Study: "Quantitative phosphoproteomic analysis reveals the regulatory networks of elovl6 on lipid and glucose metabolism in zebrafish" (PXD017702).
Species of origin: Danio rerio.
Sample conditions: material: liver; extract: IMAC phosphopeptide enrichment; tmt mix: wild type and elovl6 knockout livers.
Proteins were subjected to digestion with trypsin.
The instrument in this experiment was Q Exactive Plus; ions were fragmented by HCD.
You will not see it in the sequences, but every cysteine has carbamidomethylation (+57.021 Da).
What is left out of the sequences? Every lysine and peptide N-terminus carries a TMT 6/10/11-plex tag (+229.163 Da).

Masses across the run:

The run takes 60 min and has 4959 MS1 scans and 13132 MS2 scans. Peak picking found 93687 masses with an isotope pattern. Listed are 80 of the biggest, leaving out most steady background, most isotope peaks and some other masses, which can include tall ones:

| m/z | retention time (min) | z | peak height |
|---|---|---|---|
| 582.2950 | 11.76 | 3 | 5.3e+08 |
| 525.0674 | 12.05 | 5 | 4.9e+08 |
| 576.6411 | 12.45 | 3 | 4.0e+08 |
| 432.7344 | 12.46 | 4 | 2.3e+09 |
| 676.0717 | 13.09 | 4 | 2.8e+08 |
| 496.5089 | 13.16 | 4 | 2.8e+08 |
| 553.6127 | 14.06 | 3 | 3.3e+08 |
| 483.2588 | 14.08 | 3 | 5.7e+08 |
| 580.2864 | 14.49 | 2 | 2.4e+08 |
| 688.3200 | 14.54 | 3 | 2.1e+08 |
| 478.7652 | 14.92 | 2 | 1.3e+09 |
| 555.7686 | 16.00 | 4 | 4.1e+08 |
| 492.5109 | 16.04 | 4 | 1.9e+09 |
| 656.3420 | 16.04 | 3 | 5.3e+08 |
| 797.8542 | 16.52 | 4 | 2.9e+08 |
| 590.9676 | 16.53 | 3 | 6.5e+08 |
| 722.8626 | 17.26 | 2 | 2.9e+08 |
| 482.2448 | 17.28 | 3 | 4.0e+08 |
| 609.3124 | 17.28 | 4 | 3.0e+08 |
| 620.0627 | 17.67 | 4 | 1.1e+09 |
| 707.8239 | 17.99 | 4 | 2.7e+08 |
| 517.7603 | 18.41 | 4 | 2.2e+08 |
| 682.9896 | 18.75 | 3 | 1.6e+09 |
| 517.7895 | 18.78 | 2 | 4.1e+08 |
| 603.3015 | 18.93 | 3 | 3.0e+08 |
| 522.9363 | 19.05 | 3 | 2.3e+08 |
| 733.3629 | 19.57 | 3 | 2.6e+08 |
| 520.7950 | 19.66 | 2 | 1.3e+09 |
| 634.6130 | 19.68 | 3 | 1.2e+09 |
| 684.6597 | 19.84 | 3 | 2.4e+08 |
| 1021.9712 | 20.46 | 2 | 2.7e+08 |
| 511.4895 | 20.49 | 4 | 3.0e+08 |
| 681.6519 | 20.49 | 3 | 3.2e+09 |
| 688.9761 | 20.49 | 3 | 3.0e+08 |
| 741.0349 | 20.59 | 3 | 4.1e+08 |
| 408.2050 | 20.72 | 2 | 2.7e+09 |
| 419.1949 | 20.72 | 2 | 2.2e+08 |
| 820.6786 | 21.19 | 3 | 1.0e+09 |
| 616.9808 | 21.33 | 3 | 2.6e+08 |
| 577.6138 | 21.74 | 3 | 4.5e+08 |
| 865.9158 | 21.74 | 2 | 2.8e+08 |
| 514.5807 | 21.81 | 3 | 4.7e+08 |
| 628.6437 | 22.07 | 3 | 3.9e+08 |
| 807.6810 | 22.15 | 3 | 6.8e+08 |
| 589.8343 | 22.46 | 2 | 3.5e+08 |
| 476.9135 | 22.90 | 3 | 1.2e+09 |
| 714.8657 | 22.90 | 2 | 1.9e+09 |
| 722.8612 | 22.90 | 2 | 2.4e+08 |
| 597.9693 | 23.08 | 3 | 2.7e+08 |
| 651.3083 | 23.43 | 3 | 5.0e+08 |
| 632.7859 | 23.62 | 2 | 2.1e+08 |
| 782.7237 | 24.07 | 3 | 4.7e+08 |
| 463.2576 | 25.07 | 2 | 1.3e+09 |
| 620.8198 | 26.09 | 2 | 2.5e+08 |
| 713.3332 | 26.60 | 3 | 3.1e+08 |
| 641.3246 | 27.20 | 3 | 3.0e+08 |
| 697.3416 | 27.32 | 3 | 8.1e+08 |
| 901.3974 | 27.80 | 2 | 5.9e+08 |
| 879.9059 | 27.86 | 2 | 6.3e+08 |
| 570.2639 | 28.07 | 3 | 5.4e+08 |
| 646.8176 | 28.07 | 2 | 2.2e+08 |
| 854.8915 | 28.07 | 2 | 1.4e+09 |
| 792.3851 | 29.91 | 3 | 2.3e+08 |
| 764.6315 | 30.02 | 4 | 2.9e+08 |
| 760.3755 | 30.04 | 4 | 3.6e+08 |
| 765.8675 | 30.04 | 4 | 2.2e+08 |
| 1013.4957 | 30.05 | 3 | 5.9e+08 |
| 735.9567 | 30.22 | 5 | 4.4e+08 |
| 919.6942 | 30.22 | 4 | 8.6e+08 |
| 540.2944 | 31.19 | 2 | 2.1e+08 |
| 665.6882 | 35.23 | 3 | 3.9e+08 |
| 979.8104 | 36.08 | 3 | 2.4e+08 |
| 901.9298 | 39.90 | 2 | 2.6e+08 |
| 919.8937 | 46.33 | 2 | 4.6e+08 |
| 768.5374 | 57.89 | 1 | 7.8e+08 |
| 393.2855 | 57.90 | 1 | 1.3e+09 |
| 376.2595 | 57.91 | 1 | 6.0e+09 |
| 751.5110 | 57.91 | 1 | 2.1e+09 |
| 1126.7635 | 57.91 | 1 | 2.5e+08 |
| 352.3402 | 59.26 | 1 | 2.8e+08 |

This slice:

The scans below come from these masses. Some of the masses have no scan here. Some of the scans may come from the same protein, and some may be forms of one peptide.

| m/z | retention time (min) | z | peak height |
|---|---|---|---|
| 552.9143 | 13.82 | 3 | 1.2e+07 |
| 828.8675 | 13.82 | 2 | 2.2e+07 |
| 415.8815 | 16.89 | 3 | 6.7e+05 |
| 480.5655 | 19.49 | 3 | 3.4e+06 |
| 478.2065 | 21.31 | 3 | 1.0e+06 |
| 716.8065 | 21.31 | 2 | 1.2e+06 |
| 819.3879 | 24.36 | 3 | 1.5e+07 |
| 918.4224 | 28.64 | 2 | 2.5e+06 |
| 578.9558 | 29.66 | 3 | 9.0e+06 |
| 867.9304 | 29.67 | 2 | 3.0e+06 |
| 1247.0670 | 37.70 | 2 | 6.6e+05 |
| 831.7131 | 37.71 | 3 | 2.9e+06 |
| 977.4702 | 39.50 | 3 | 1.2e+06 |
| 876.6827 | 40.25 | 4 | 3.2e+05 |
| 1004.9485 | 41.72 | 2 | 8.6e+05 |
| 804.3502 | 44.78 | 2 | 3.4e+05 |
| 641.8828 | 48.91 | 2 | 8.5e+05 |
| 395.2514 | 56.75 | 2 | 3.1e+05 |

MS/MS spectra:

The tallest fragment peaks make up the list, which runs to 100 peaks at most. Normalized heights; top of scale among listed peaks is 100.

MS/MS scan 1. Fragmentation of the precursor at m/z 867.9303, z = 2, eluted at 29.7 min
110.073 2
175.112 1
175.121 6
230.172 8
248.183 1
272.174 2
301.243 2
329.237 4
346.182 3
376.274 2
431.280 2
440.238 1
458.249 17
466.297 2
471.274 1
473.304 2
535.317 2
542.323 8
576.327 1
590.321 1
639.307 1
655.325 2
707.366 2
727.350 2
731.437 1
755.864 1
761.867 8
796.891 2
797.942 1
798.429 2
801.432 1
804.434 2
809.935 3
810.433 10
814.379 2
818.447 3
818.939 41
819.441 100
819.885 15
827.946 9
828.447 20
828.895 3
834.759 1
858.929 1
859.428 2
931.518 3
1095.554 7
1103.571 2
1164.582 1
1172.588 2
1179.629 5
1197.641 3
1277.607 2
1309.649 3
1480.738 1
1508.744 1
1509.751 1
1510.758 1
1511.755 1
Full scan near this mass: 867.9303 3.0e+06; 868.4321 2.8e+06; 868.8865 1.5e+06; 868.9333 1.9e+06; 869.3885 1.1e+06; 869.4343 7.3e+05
Fragment matches: 175.121: y1, 230.172: whole tag, 272.174: y2, 440.238: y3-H2O, 458.249: y3, 473.304: b2, 542.323: b3-H3PO4, 590.321: b10-H3PO4 2+, 639.307: b10 2+, 727.350: y6, 814.379: y7, 818.939: precursor-H3PO4 2+, 858.929: precursor-H2O 2+, 1095.554: y10, 1164.582: y11-H3PO4, 1179.629: b10-H3PO4, 1277.607: b10
Leading candidate: SRS[Phospho]PLASPGDWPR
Probability correct: 0.98

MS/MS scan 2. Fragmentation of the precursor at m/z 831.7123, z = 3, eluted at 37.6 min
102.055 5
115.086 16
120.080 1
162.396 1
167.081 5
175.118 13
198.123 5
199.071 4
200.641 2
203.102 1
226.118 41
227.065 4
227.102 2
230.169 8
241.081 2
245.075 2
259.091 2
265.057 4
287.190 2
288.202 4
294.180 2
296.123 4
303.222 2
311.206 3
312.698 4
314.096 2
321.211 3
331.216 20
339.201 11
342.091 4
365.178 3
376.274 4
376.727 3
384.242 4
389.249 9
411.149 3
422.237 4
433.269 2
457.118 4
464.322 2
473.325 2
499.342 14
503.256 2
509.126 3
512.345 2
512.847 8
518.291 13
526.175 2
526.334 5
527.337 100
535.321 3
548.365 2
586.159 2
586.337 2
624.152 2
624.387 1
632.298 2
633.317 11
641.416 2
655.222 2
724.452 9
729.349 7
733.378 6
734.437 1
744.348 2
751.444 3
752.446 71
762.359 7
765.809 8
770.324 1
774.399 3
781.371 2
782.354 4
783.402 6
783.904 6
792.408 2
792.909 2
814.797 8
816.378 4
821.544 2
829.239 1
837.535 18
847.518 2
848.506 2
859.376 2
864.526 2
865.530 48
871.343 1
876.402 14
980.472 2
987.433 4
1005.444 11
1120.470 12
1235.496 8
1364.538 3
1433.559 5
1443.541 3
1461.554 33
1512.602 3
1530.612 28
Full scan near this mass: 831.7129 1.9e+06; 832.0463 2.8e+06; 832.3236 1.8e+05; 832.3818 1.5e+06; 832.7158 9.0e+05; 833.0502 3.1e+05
Fragment matches: 102.055: imm(E), 175.118: y1, 198.123: internal-PQ-CO, 226.118: internal-PQ, 227.065: internal-ED-H2O, 230.169: whole tag, 245.075: internal-ED, 265.057: internal-PS[Phospho], 288.202: y2, 294.180: internal-PVP, 303.222: a1, 331.216: b1, 339.201: internal-PQL, 389.249: y3, 422.237: internal-PVPQ, 499.342: a3, 509.126: internal-PS[Phospho]ED, 518.291: y4, 527.337: b3, 535.321: internal-PVPQL, 624.152: internal-PS[Phospho]EDD, 624.387: b4, 633.317: y5, 724.452: a5, 734.437: b5-H2O, 744.348: y6-H2O, 752.446: b5, 762.359: y6, 765.809: y13-H3PO4 2+, 814.797: y13 2+, 837.535: a6, 847.518: b6-H2O, 848.506: b6-NH3, 859.376: y7-NH3, 865.530: b6, 871.343: y14 2+, 876.402: y7, 987.433: y8-H2O, 1005.444: y8, 1120.470: y9, 1235.496: y10, 1364.538: y11, 1433.559: y12-H3PO4, 1530.612: y13-H3PO4
Leading candidate: TPVPQLPS[Phospho]EDDENEDETLR
Probability correct: 0.99

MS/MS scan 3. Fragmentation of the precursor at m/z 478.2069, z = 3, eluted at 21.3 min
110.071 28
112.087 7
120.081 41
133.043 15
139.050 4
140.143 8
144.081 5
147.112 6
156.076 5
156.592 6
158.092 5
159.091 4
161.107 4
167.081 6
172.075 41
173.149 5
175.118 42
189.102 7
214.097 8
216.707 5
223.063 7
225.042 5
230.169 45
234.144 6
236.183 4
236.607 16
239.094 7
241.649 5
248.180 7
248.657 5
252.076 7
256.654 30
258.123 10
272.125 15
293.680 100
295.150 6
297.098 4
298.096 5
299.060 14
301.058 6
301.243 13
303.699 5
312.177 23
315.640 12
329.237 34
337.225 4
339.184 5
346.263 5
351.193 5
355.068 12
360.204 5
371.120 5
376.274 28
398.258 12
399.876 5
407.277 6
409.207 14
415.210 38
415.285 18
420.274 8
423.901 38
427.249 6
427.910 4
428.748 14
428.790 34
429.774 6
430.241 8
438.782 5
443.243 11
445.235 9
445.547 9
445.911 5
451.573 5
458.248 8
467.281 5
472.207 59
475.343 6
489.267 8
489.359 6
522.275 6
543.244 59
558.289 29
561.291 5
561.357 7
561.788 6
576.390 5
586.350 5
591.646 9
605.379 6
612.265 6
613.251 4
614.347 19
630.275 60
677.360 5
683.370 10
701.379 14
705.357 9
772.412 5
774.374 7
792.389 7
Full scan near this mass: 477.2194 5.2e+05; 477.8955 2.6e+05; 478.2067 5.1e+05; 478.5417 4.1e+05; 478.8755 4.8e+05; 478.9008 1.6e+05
Fragment matches: 110.071: imm(H), 112.087: imm(R-NH3), 120.081: imm(F), 133.043: imm(C(cam)), 156.592: y2 2+, 158.092: y1-NH3, 175.118: y1, 230.169: whole tag, 236.607: y3 2+, 272.125: y4 2+, 295.150: y2-NH3, 301.243: a1, 312.177: y2, 315.640: y5 2+, 329.237: b1, 445.547: precursor-H3PO4 3+, 472.207: y3, 489.267: b2, 543.244: y4, 558.289: b3-H3PO4, 612.265: y5-H2O, 613.251: y5-NH3, 630.275: y5, 705.357: b4-H3PO4, 792.389: b5-H3PO4
Leading candidate: VCS[Phospho]FSACHR
Probability correct: 0.99

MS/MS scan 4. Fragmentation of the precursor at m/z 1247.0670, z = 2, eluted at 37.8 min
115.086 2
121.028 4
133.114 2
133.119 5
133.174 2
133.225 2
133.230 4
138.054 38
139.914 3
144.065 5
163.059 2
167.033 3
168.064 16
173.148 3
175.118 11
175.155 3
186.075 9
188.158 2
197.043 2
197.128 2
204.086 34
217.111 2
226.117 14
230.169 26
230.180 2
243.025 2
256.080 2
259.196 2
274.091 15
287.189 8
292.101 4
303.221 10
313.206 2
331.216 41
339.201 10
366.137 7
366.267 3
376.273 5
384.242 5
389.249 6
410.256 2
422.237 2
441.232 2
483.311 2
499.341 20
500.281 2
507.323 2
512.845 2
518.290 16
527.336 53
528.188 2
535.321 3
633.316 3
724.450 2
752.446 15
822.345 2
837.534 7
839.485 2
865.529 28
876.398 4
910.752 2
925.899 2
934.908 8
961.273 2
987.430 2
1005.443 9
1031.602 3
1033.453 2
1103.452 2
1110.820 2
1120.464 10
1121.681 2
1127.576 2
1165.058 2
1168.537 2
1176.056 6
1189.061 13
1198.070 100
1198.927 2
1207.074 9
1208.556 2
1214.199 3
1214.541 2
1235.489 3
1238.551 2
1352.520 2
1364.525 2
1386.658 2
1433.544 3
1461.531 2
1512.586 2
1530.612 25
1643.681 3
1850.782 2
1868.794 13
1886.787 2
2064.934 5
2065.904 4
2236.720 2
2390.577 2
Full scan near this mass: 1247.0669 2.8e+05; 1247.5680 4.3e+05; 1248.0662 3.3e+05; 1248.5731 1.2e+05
The same neutral mass as scan 2, in a different charge state and at about the same time. Recurring here: scan 2's y3, y4, y5, y7, y8, y9, y10 and y11.
Fragment matches: 175.118: y1, 197.128: internal-PV, 226.117: internal-PQ, 230.169: whole tag, 303.221: a1, 331.216: b1, 339.201: internal-PQL, 389.249: y3, 410.256: b2-H2O, 422.237: internal-PVPQ, 499.341: a3, 500.281: y4-H2O, 518.290: y4, 527.336: b3, 535.321: internal-PVPQL, 633.316: y5, 724.450: a5, 752.446: b5, 822.345: y14-H3PO4 2+, 837.534: a6, 865.529: b6, 876.398: y7, 934.908: y16-H3PO4 2+, 987.430: y8-H2O, 1005.443: y8, 1031.602: b8-H3PO4, 1103.452: y9-NH3, 1120.464: y9, 1198.070: precursor-H3PO4 2+, 1235.489: y10, 1238.551: precursor-NH3 2+, 1364.525: y11, 1530.612: y13-H3PO4, 1643.681: y14-H3PO4, 1868.794: y16-H3PO4, 2064.934: y18-H3PO4
Leading candidate: TPVPQLPS[Phospho]EDDENEDETLR
Probability correct: 0.99

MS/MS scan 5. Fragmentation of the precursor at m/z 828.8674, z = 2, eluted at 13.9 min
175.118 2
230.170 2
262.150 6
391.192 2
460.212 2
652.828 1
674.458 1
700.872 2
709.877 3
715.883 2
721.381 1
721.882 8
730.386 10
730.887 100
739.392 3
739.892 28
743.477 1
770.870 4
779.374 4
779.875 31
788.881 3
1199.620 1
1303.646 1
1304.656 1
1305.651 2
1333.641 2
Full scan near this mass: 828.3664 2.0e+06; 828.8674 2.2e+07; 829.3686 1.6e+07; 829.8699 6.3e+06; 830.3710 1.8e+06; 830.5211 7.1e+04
Fragment matches: 175.118: y1, 230.170: whole tag, 262.150: y2, 391.192: y3, 460.212: y4-H3PO4, 674.458: b2, 743.477: b3-H3PO4, 779.875: precursor-H3PO4 2+
Leading candidate: SKS[Phospho]EES[Phospho]ESR
Probability correct: 0.90
Lower-ranked matches: S[Phospho]KSEES[Phospho]ESR (prob. 0.05)

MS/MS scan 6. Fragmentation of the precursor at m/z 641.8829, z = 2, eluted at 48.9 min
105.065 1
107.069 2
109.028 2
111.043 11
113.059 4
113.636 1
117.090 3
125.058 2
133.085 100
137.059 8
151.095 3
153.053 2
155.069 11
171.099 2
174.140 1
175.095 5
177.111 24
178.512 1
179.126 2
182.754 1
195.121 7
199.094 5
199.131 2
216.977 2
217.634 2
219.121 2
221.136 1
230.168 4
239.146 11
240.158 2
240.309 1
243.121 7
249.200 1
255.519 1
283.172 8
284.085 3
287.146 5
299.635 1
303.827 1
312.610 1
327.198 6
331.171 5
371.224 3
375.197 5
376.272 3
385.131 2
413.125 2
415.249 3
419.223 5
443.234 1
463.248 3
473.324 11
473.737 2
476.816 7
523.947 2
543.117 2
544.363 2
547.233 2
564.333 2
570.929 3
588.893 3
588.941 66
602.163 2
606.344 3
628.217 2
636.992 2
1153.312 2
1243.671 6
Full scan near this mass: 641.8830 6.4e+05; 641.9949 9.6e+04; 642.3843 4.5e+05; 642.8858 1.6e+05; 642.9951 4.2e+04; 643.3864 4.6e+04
Fragment matches: none
Leading candidate: unassigned

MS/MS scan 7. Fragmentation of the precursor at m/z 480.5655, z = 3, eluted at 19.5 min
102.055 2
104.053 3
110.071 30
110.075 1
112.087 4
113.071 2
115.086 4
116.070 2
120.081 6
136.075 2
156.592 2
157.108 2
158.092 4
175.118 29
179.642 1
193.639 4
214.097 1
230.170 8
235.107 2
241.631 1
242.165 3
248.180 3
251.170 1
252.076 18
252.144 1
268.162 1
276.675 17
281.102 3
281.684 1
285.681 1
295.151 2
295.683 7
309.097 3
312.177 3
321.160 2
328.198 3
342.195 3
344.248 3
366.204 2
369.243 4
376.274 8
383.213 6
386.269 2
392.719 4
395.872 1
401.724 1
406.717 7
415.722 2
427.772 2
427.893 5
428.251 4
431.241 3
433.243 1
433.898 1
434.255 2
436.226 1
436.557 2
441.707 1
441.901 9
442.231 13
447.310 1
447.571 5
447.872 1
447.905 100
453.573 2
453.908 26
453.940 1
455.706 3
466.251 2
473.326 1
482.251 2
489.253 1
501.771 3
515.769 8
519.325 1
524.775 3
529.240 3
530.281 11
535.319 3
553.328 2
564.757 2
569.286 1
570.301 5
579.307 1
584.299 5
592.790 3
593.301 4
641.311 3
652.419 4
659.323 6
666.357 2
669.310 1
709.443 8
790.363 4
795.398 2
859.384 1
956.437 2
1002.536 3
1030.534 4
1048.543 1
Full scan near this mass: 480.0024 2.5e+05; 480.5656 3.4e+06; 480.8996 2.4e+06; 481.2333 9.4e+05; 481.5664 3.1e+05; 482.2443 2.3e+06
Fragment matches: 102.055: imm(E), 104.053: imm(M), 110.071: imm(H), 112.087: imm(R-NH3), 120.081: imm(F), 156.592: y2 2+, 157.108: y1-H2O, 158.092: y1-NH3, 175.118: y1, 193.639: b1 2+, 230.170: whole tag, 242.165: b2 2+, 276.675: b3-H3PO4 2+, 295.151: y2-NH3, 312.177: y2, 321.160: y5-H2O 2+, 342.195: b4-H3PO4 2+, 383.213: y3, 386.269: b1, 406.717: b5-H3PO4 2+, 447.905: precursor-H3PO4 3+, 455.706: b5 2+, 515.769: b7-H3PO4 2+, 529.240: b6 2+, 530.281: y4, 564.757: b7 2+, 584.299: b8-H3PO4 2+, 641.311: y5-H2O, 659.323: y5, 790.363: y6, 859.384: y7-H3PO4, 956.437: y8-H3PO4, 1030.534: b7-H3PO4
Leading candidate: RPS[Phospho]MEFAHR
Probability correct: 0.99

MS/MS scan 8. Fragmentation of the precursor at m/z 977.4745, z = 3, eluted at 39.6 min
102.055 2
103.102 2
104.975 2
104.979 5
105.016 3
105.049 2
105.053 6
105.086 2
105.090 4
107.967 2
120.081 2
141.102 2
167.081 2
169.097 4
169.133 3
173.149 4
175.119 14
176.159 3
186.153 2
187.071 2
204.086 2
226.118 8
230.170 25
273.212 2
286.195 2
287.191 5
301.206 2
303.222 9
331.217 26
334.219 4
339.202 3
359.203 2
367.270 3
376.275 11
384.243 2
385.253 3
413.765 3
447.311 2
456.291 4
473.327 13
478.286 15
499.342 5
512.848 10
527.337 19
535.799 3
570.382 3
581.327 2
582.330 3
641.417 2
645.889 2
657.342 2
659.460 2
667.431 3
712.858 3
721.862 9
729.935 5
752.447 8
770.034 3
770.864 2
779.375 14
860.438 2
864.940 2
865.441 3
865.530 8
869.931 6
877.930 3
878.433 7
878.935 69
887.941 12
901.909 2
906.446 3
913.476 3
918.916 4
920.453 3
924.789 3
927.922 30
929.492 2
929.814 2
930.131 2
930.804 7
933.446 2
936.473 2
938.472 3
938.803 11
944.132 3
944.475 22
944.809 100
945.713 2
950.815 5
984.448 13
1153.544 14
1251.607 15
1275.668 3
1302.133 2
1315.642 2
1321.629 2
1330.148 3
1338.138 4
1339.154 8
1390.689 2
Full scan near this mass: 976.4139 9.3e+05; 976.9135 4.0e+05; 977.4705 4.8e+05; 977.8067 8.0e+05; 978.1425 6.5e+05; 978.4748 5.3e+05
Compared with scan 4, this peptide measures about 437.28 Da heavier. Recurring here: that scan's b1, b3, b5, b6 and y1.
Fragment matches: 102.055: imm(E), 141.102: internal-AP-CO, 169.097: internal-AP, 175.119: y1, 226.118: internal-PQ, 230.170: whole tag, 303.222: a1, 331.217: b1, 339.202: internal-PQL, 385.253: y3, 413.765: y7 2+, 456.291: y4, 478.286: y8 2+, 499.342: a3, 527.337: b3, 535.799: y9 2+, 657.342: y11 2+, 712.858: y12-H2O 2+, 721.862: y12 2+, 752.447: b5, 770.864: y13-NH3 2+, 779.375: y13 2+, 865.530: b6, 944.809: precursor-H3PO4 3+, 984.448: y17-H3PO4 2+, 1153.544: y20-H3PO4 2+, 1251.607: y22-H3PO4 2+, 1275.668: b10-H3PO4, 1390.689: b11-H3PO4
Leading candidate: TPVPQLPS[Phospho]EDDENEDETLRAPIR
Probability correct: 0.99

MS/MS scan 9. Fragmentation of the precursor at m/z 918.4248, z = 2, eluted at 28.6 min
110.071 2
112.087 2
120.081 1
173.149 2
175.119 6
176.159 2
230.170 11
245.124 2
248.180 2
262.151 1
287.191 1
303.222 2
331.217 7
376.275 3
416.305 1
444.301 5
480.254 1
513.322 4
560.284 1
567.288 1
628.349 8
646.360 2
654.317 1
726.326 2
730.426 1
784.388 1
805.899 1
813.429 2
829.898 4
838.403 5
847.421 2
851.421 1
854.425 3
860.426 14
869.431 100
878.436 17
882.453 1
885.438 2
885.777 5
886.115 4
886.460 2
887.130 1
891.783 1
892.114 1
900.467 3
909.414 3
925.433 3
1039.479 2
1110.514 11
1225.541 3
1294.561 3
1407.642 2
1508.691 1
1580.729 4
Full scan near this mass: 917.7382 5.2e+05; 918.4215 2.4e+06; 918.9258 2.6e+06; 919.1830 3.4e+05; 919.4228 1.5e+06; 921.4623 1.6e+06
Fragment matches: 112.087: imm(R-NH3), 120.081: imm(F), 175.119: y1, 230.170: whole tag, 245.124: y2-NH3, 262.151: y2, 303.222: a1, 331.217: b1, 416.305: a2, 444.301: b2, 480.254: y4, 513.322: b3-H3PO4, 567.288: y5, 628.349: b4-H3PO4, 654.317: y6, 726.326: b4, 813.429: b6-H3PO4, 838.403: y8, 869.431: precursor-H3PO4 2+, 900.467: b7-H3PO4, 909.414: precursor-H2O 2+, 925.433: y9, 1039.479: y10, 1110.514: y11, 1225.541: y12, 1294.561: y13-H3PO4, 1407.642: y14-H3PO4
Leading candidate: TLS[Phospho]DANSPSSSAFSR
Probability correct: 0.99

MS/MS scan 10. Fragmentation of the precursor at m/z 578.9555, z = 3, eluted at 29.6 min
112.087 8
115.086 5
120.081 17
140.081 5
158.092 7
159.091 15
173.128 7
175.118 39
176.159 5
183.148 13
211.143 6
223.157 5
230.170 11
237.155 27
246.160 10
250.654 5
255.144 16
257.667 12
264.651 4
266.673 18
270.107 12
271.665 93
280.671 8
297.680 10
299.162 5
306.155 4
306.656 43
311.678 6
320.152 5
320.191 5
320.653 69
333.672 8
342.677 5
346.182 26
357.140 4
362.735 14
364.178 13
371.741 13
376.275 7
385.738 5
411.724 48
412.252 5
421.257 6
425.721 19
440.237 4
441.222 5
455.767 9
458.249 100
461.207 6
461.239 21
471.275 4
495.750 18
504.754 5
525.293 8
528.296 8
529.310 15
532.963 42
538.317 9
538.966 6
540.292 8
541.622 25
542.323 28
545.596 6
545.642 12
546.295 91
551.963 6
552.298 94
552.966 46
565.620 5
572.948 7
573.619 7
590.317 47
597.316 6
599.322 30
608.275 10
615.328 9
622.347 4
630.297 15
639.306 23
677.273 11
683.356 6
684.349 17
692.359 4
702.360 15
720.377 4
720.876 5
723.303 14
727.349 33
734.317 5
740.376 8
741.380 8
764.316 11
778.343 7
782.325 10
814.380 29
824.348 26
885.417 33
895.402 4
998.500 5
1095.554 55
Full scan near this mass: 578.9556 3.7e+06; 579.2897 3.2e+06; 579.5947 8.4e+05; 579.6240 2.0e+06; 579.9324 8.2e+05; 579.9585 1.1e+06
The same neutral mass as scan 1, in a different charge state and at about the same time. The peaks in common include scan 1's b10 2+, y1, y3, y6, y7 and y10.
Fragment matches: 112.087: imm(R-NH3), 158.092: y1-NH3, 159.091: imm(W), 175.118: y1, 183.148: internal-PL-CO, 211.143: internal-PL, 230.170: whole tag, 237.155: b2 2+, 255.144: y2-NH3, 270.107: internal-PGD, 271.665: b3-H3PO4 2+, 320.191: b4-H3PO4 2+, 320.653: b3 2+, 357.140: internal-SPGD, 364.178: y6 2+, 412.252: b6-H3PO4 2+, 425.721: b5 2+, 440.237: y3-H2O, 441.222: y3-NH3, 455.767: b7-H3PO4 2+, 458.249: y3, 461.239: b6 2+, 495.750: b7-H2O 2+, 504.754: b7 2+, 542.323: b3-H3PO4, 546.295: precursor-H3PO4 3+, 572.948: precursor-H2O 3+, 590.317: b10-H3PO4 2+, 630.297: y5, 639.306: b10 2+, 683.356: b11-H3PO4 2+, 727.349: y6, 814.380: y7, 885.417: y8, 998.500: y9, 1095.554: y10
Leading candidate: SRS[Phospho]PLASPGDWPR
Probability correct: 0.98

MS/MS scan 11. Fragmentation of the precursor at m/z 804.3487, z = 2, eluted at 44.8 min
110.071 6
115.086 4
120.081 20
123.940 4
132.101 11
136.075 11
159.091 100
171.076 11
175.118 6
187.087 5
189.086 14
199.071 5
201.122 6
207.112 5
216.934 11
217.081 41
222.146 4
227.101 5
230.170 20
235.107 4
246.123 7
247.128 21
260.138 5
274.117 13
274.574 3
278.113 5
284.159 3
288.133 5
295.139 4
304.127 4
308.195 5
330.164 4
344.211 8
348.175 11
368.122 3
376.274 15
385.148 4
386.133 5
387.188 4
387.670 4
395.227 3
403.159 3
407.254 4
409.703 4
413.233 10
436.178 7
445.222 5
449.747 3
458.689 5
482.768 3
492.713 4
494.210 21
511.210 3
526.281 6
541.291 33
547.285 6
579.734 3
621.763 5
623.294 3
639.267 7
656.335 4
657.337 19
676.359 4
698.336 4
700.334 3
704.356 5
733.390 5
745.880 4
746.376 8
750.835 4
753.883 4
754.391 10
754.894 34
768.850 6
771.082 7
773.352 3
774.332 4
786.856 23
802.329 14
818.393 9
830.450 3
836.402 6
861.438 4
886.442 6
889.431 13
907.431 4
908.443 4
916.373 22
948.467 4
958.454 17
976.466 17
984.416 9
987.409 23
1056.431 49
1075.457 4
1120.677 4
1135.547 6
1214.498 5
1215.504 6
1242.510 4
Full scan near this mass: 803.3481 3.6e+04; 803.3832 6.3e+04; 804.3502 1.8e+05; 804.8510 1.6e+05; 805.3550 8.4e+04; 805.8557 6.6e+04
Fragment matches: 132.101: y1, 136.075: imm(Y), 159.091: imm(W), 230.170: whole tag, 247.128: y2, 330.164: y3-H2O, 344.211: b1, 348.175: y3, 385.148: internal-WTD-H2O, 403.159: internal-WTD, 413.233: b2-H3PO4, 436.178: internal-YNAS, 511.210: b2, 541.291: b3-H3PO4, 639.267: b3, 704.356: b4-H3PO4, 774.332: a4, 802.329: b4, 818.393: b5-H3PO4, 889.431: b6-H3PO4, 916.373: b5, 976.466: b7-H3PO4, 987.409: b6, 1056.431: b7-H2O, 1242.510: b8-H2O
Leading candidate: NS[Phospho]QYNASWTDL
Probability correct: 0.99

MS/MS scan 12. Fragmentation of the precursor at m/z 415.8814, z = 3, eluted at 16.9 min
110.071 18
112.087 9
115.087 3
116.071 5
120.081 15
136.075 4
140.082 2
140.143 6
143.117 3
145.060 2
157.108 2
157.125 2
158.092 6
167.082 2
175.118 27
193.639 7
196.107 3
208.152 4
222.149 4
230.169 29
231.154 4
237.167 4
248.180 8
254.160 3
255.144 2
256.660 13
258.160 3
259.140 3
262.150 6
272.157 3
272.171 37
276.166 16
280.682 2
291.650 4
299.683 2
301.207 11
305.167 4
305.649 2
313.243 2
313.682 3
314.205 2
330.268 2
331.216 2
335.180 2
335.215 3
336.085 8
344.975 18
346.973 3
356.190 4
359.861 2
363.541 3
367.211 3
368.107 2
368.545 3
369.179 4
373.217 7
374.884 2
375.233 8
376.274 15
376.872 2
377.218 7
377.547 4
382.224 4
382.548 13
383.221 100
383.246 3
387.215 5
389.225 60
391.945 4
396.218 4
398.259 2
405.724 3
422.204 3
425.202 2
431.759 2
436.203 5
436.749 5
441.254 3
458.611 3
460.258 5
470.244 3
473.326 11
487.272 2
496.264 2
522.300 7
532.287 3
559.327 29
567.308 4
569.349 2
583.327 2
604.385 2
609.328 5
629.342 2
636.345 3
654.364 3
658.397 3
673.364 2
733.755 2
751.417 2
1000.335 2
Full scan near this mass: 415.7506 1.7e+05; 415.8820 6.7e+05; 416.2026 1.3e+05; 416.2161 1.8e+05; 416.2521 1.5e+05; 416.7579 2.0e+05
Fragment matches: 112.087: imm(R-NH3), 120.081: imm(F), 157.108: y1-H2O, 158.092: y1-NH3, 175.118: y1, 193.639: b1 2+, 222.149: b2 2+, 230.169: whole tag, 256.660: b3-H3PO4 2+, 259.140: y2-NH3, 276.166: y2, 305.649: b3 2+, 313.682: b4-H3PO4 2+, 375.233: y3, 383.221: precursor-H3PO4 3+, 387.215: b5-H3PO4 2+, 436.203: b5 2+, 436.749: b6-H3PO4 2+, 487.272: b7-H3PO4 2+, 522.300: y4, 636.345: y5
Leading candidate: RGS[Phospho]NFVTR
Probability correct: 0.99

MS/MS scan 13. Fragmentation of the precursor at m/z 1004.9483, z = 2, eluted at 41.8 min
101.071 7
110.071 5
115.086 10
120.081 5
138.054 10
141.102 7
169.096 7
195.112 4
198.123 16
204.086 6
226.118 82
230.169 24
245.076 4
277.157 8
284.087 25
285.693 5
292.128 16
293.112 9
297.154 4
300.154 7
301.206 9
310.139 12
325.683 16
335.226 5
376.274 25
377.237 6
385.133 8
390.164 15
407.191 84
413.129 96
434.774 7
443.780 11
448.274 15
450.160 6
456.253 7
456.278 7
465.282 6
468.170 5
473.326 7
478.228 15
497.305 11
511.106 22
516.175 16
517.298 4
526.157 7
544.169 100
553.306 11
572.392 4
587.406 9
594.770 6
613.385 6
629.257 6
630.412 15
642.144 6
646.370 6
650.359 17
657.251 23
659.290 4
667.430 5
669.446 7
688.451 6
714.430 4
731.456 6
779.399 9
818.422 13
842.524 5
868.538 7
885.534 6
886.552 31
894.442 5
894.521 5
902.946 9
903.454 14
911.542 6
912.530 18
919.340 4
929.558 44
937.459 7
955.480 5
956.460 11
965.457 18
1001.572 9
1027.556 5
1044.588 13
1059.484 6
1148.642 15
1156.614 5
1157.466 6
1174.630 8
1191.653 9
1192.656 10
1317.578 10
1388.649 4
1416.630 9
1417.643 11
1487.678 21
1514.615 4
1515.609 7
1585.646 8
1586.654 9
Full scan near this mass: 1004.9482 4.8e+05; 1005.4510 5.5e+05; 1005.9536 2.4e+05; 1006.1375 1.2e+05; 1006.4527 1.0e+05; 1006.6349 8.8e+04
Fragment matches: none
Leading candidate: unknown

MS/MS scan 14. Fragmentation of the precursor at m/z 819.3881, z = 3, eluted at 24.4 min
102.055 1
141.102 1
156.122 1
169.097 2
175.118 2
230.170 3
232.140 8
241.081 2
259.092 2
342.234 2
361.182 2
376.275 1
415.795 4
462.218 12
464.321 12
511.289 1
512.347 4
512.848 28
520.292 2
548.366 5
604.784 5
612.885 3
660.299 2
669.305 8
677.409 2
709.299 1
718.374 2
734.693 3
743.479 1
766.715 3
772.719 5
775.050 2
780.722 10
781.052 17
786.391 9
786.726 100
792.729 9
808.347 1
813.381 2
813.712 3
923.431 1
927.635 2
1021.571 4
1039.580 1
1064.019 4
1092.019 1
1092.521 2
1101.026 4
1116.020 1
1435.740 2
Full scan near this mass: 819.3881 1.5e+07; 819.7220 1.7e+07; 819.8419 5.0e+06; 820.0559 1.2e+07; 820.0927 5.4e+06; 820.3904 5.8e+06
Fragment matches: 102.055: imm(E), 175.118: y1, 230.170: whole tag, 232.140: y2, 241.081: internal-EE-H2O, 259.092: internal-EE, 361.182: y3, 462.218: y7 2+, 511.289: b5-H3PO4 2+, 604.784: y10 2+, 660.299: y11-H2O 2+, 669.305: y11 2+, 718.374: b9-H3PO4 2+, 743.479: b3-H3PO4, 786.726: precursor-H3PO4 3+, 808.347: y13 2+, 813.381: precursor-H2O 3+, 813.712: precursor-NH3 3+, 923.431: y7, 1021.571: b5-H3PO4, 1064.019: b14-H3PO4 2+, 1092.521: b15-H3PO4 2+, 1435.740: b9-H3PO4
Leading candidate: S[Phospho]KSYDEGLDNYREEGR
Probability correct: 0.45
Lower-ranked matches: SKS[Phospho]YDEGLDNYREEGR (prob. 0.45)

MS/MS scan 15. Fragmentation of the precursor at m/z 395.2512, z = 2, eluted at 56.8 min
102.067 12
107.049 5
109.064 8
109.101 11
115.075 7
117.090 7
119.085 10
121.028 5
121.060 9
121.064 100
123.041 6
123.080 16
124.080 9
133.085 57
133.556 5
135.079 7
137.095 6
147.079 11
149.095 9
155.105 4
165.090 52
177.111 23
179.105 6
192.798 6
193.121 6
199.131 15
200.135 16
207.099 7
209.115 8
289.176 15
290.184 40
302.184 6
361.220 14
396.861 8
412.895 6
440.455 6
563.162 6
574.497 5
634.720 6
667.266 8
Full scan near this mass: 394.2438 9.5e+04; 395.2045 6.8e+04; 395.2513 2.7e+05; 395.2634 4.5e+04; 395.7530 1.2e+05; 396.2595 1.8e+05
Fragment matches: none
Leading candidate: unassigned

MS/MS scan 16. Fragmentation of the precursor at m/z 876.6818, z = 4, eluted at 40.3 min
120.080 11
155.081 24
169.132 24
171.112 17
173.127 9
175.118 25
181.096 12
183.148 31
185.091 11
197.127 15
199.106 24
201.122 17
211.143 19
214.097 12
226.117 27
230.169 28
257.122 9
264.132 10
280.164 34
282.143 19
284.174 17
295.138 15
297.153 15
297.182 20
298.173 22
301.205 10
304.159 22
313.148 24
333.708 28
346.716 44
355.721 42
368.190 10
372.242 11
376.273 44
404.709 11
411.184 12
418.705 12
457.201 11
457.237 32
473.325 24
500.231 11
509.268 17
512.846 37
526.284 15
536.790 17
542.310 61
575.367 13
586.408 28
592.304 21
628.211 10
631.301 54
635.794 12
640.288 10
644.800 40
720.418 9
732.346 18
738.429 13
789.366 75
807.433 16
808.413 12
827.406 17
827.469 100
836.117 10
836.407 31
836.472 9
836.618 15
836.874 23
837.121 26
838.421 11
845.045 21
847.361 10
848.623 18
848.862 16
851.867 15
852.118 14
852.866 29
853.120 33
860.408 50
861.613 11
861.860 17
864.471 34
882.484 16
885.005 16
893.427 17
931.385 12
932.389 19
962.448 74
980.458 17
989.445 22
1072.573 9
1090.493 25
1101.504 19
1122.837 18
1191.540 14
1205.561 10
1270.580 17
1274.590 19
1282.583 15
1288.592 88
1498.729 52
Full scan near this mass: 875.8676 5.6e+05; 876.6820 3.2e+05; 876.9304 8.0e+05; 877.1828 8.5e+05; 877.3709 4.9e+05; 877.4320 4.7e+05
Fragment matches: 175.118: y1, 226.117: internal-PGA, 230.169: whole tag, 280.164: internal-PVT-H2O, 298.173: internal-PVT, 301.205: b1, 304.159: y2, 313.148: internal-SPGA, 372.242: b2, 500.231: internal-PTTEA, 509.268: internal-PGASPV, 526.284: internal-PVTVE, 542.310: b4-H3PO4, 631.301: y5, 635.794: y12-H2O 2+, 640.288: b4, 644.800: y12 2+, 732.346: y6, 738.429: b6-H3PO4, 789.366: y7, 808.413: a6, 836.407: b6, 860.408: y8, 882.484: b8-H3PO4, 893.427: b7, 962.448: b8-H2O, 980.458: b8, 989.445: y9, 1090.493: y10, 1191.540: y11, 1205.561: b11, 1270.580: y12-H2O, 1274.590: b12-H2O, 1288.592: y12, 1498.729: y14
Leading candidate: AATS[Phospho]PVGSPGASPVTVESTPLPTTEAGTPTEER
Probability correct: 0.70
Lower-ranked matches: AAT[Phospho]SPVGSPGASPVTVESTPLPTTEAGTPTEER (prob. 0.25)

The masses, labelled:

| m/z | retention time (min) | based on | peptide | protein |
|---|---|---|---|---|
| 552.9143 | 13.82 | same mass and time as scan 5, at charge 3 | SKS[Phospho]EES[Phospho]ESR (site uncertain) | si:ch211-114c12.2 |
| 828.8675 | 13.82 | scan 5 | SKS[Phospho]EES[Phospho]ESR (site uncertain) | si:ch211-114c12.2 |
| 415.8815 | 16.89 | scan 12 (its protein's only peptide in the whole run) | RGS[Phospho]NFVTR | gmds (rests on one peptide) |
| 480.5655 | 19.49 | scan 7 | RPS[Phospho]MEFAHR | si:ch211-114c12.2 |
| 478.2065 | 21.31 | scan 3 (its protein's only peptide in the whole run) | VCS[Phospho]FSACHR | pts (rests on one peptide) |
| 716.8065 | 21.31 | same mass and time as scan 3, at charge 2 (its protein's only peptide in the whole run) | VCS[Phospho]FSACHR | pts (rests on one peptide) |
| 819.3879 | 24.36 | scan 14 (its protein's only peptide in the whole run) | S[Phospho]KSYDEGLDNYREEGR (site uncertain) | arhgap21b (rests on one peptide) |
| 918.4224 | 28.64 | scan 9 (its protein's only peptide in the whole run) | TLS[Phospho]DANSPSSSAFSR | cbl (rests on one peptide) |
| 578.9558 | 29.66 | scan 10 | SRS[Phospho]PLASPGDWPR | ngef |
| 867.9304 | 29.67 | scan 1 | SRS[Phospho]PLASPGDWPR | ngef |
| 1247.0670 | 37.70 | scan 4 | TPVPQLPS[Phospho]EDDENEDETLR | ngef |
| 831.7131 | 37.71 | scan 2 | TPVPQLPS[Phospho]EDDENEDETLR | ngef |
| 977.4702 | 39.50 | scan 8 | TPVPQLPS[Phospho]EDDENEDETLRAPIR | ngef |
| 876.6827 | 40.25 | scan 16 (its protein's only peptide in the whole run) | AATS[Phospho]PVGSPGASPVTVESTPLPTTEAGTPTEER (site uncertain) | Uncharacterized protein LOC405808 (Q6NY47) (rests on one peptide) |
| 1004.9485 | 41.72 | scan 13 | unlabelled | - |
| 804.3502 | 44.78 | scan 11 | NS[Phospho]QYNASWTDL | ngef |
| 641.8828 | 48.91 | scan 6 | unlabelled | - |
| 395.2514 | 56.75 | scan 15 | unlabelled | - |

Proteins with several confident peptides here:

- Scans 1, 2, 4, 8, 10 and 11: 4 peptides of Ephexin-1 isoform X1 (ngef, E7FDB4). These scans cover residues 27-49, 126-138 and 708-718 of its 718 residues.
- Scans 5 and 7: 2 peptides of Hi37 (si:ch211-114c12.2, Q6DRQ1). These scans cover residues 258-266 and 492-500 of its 613 residues.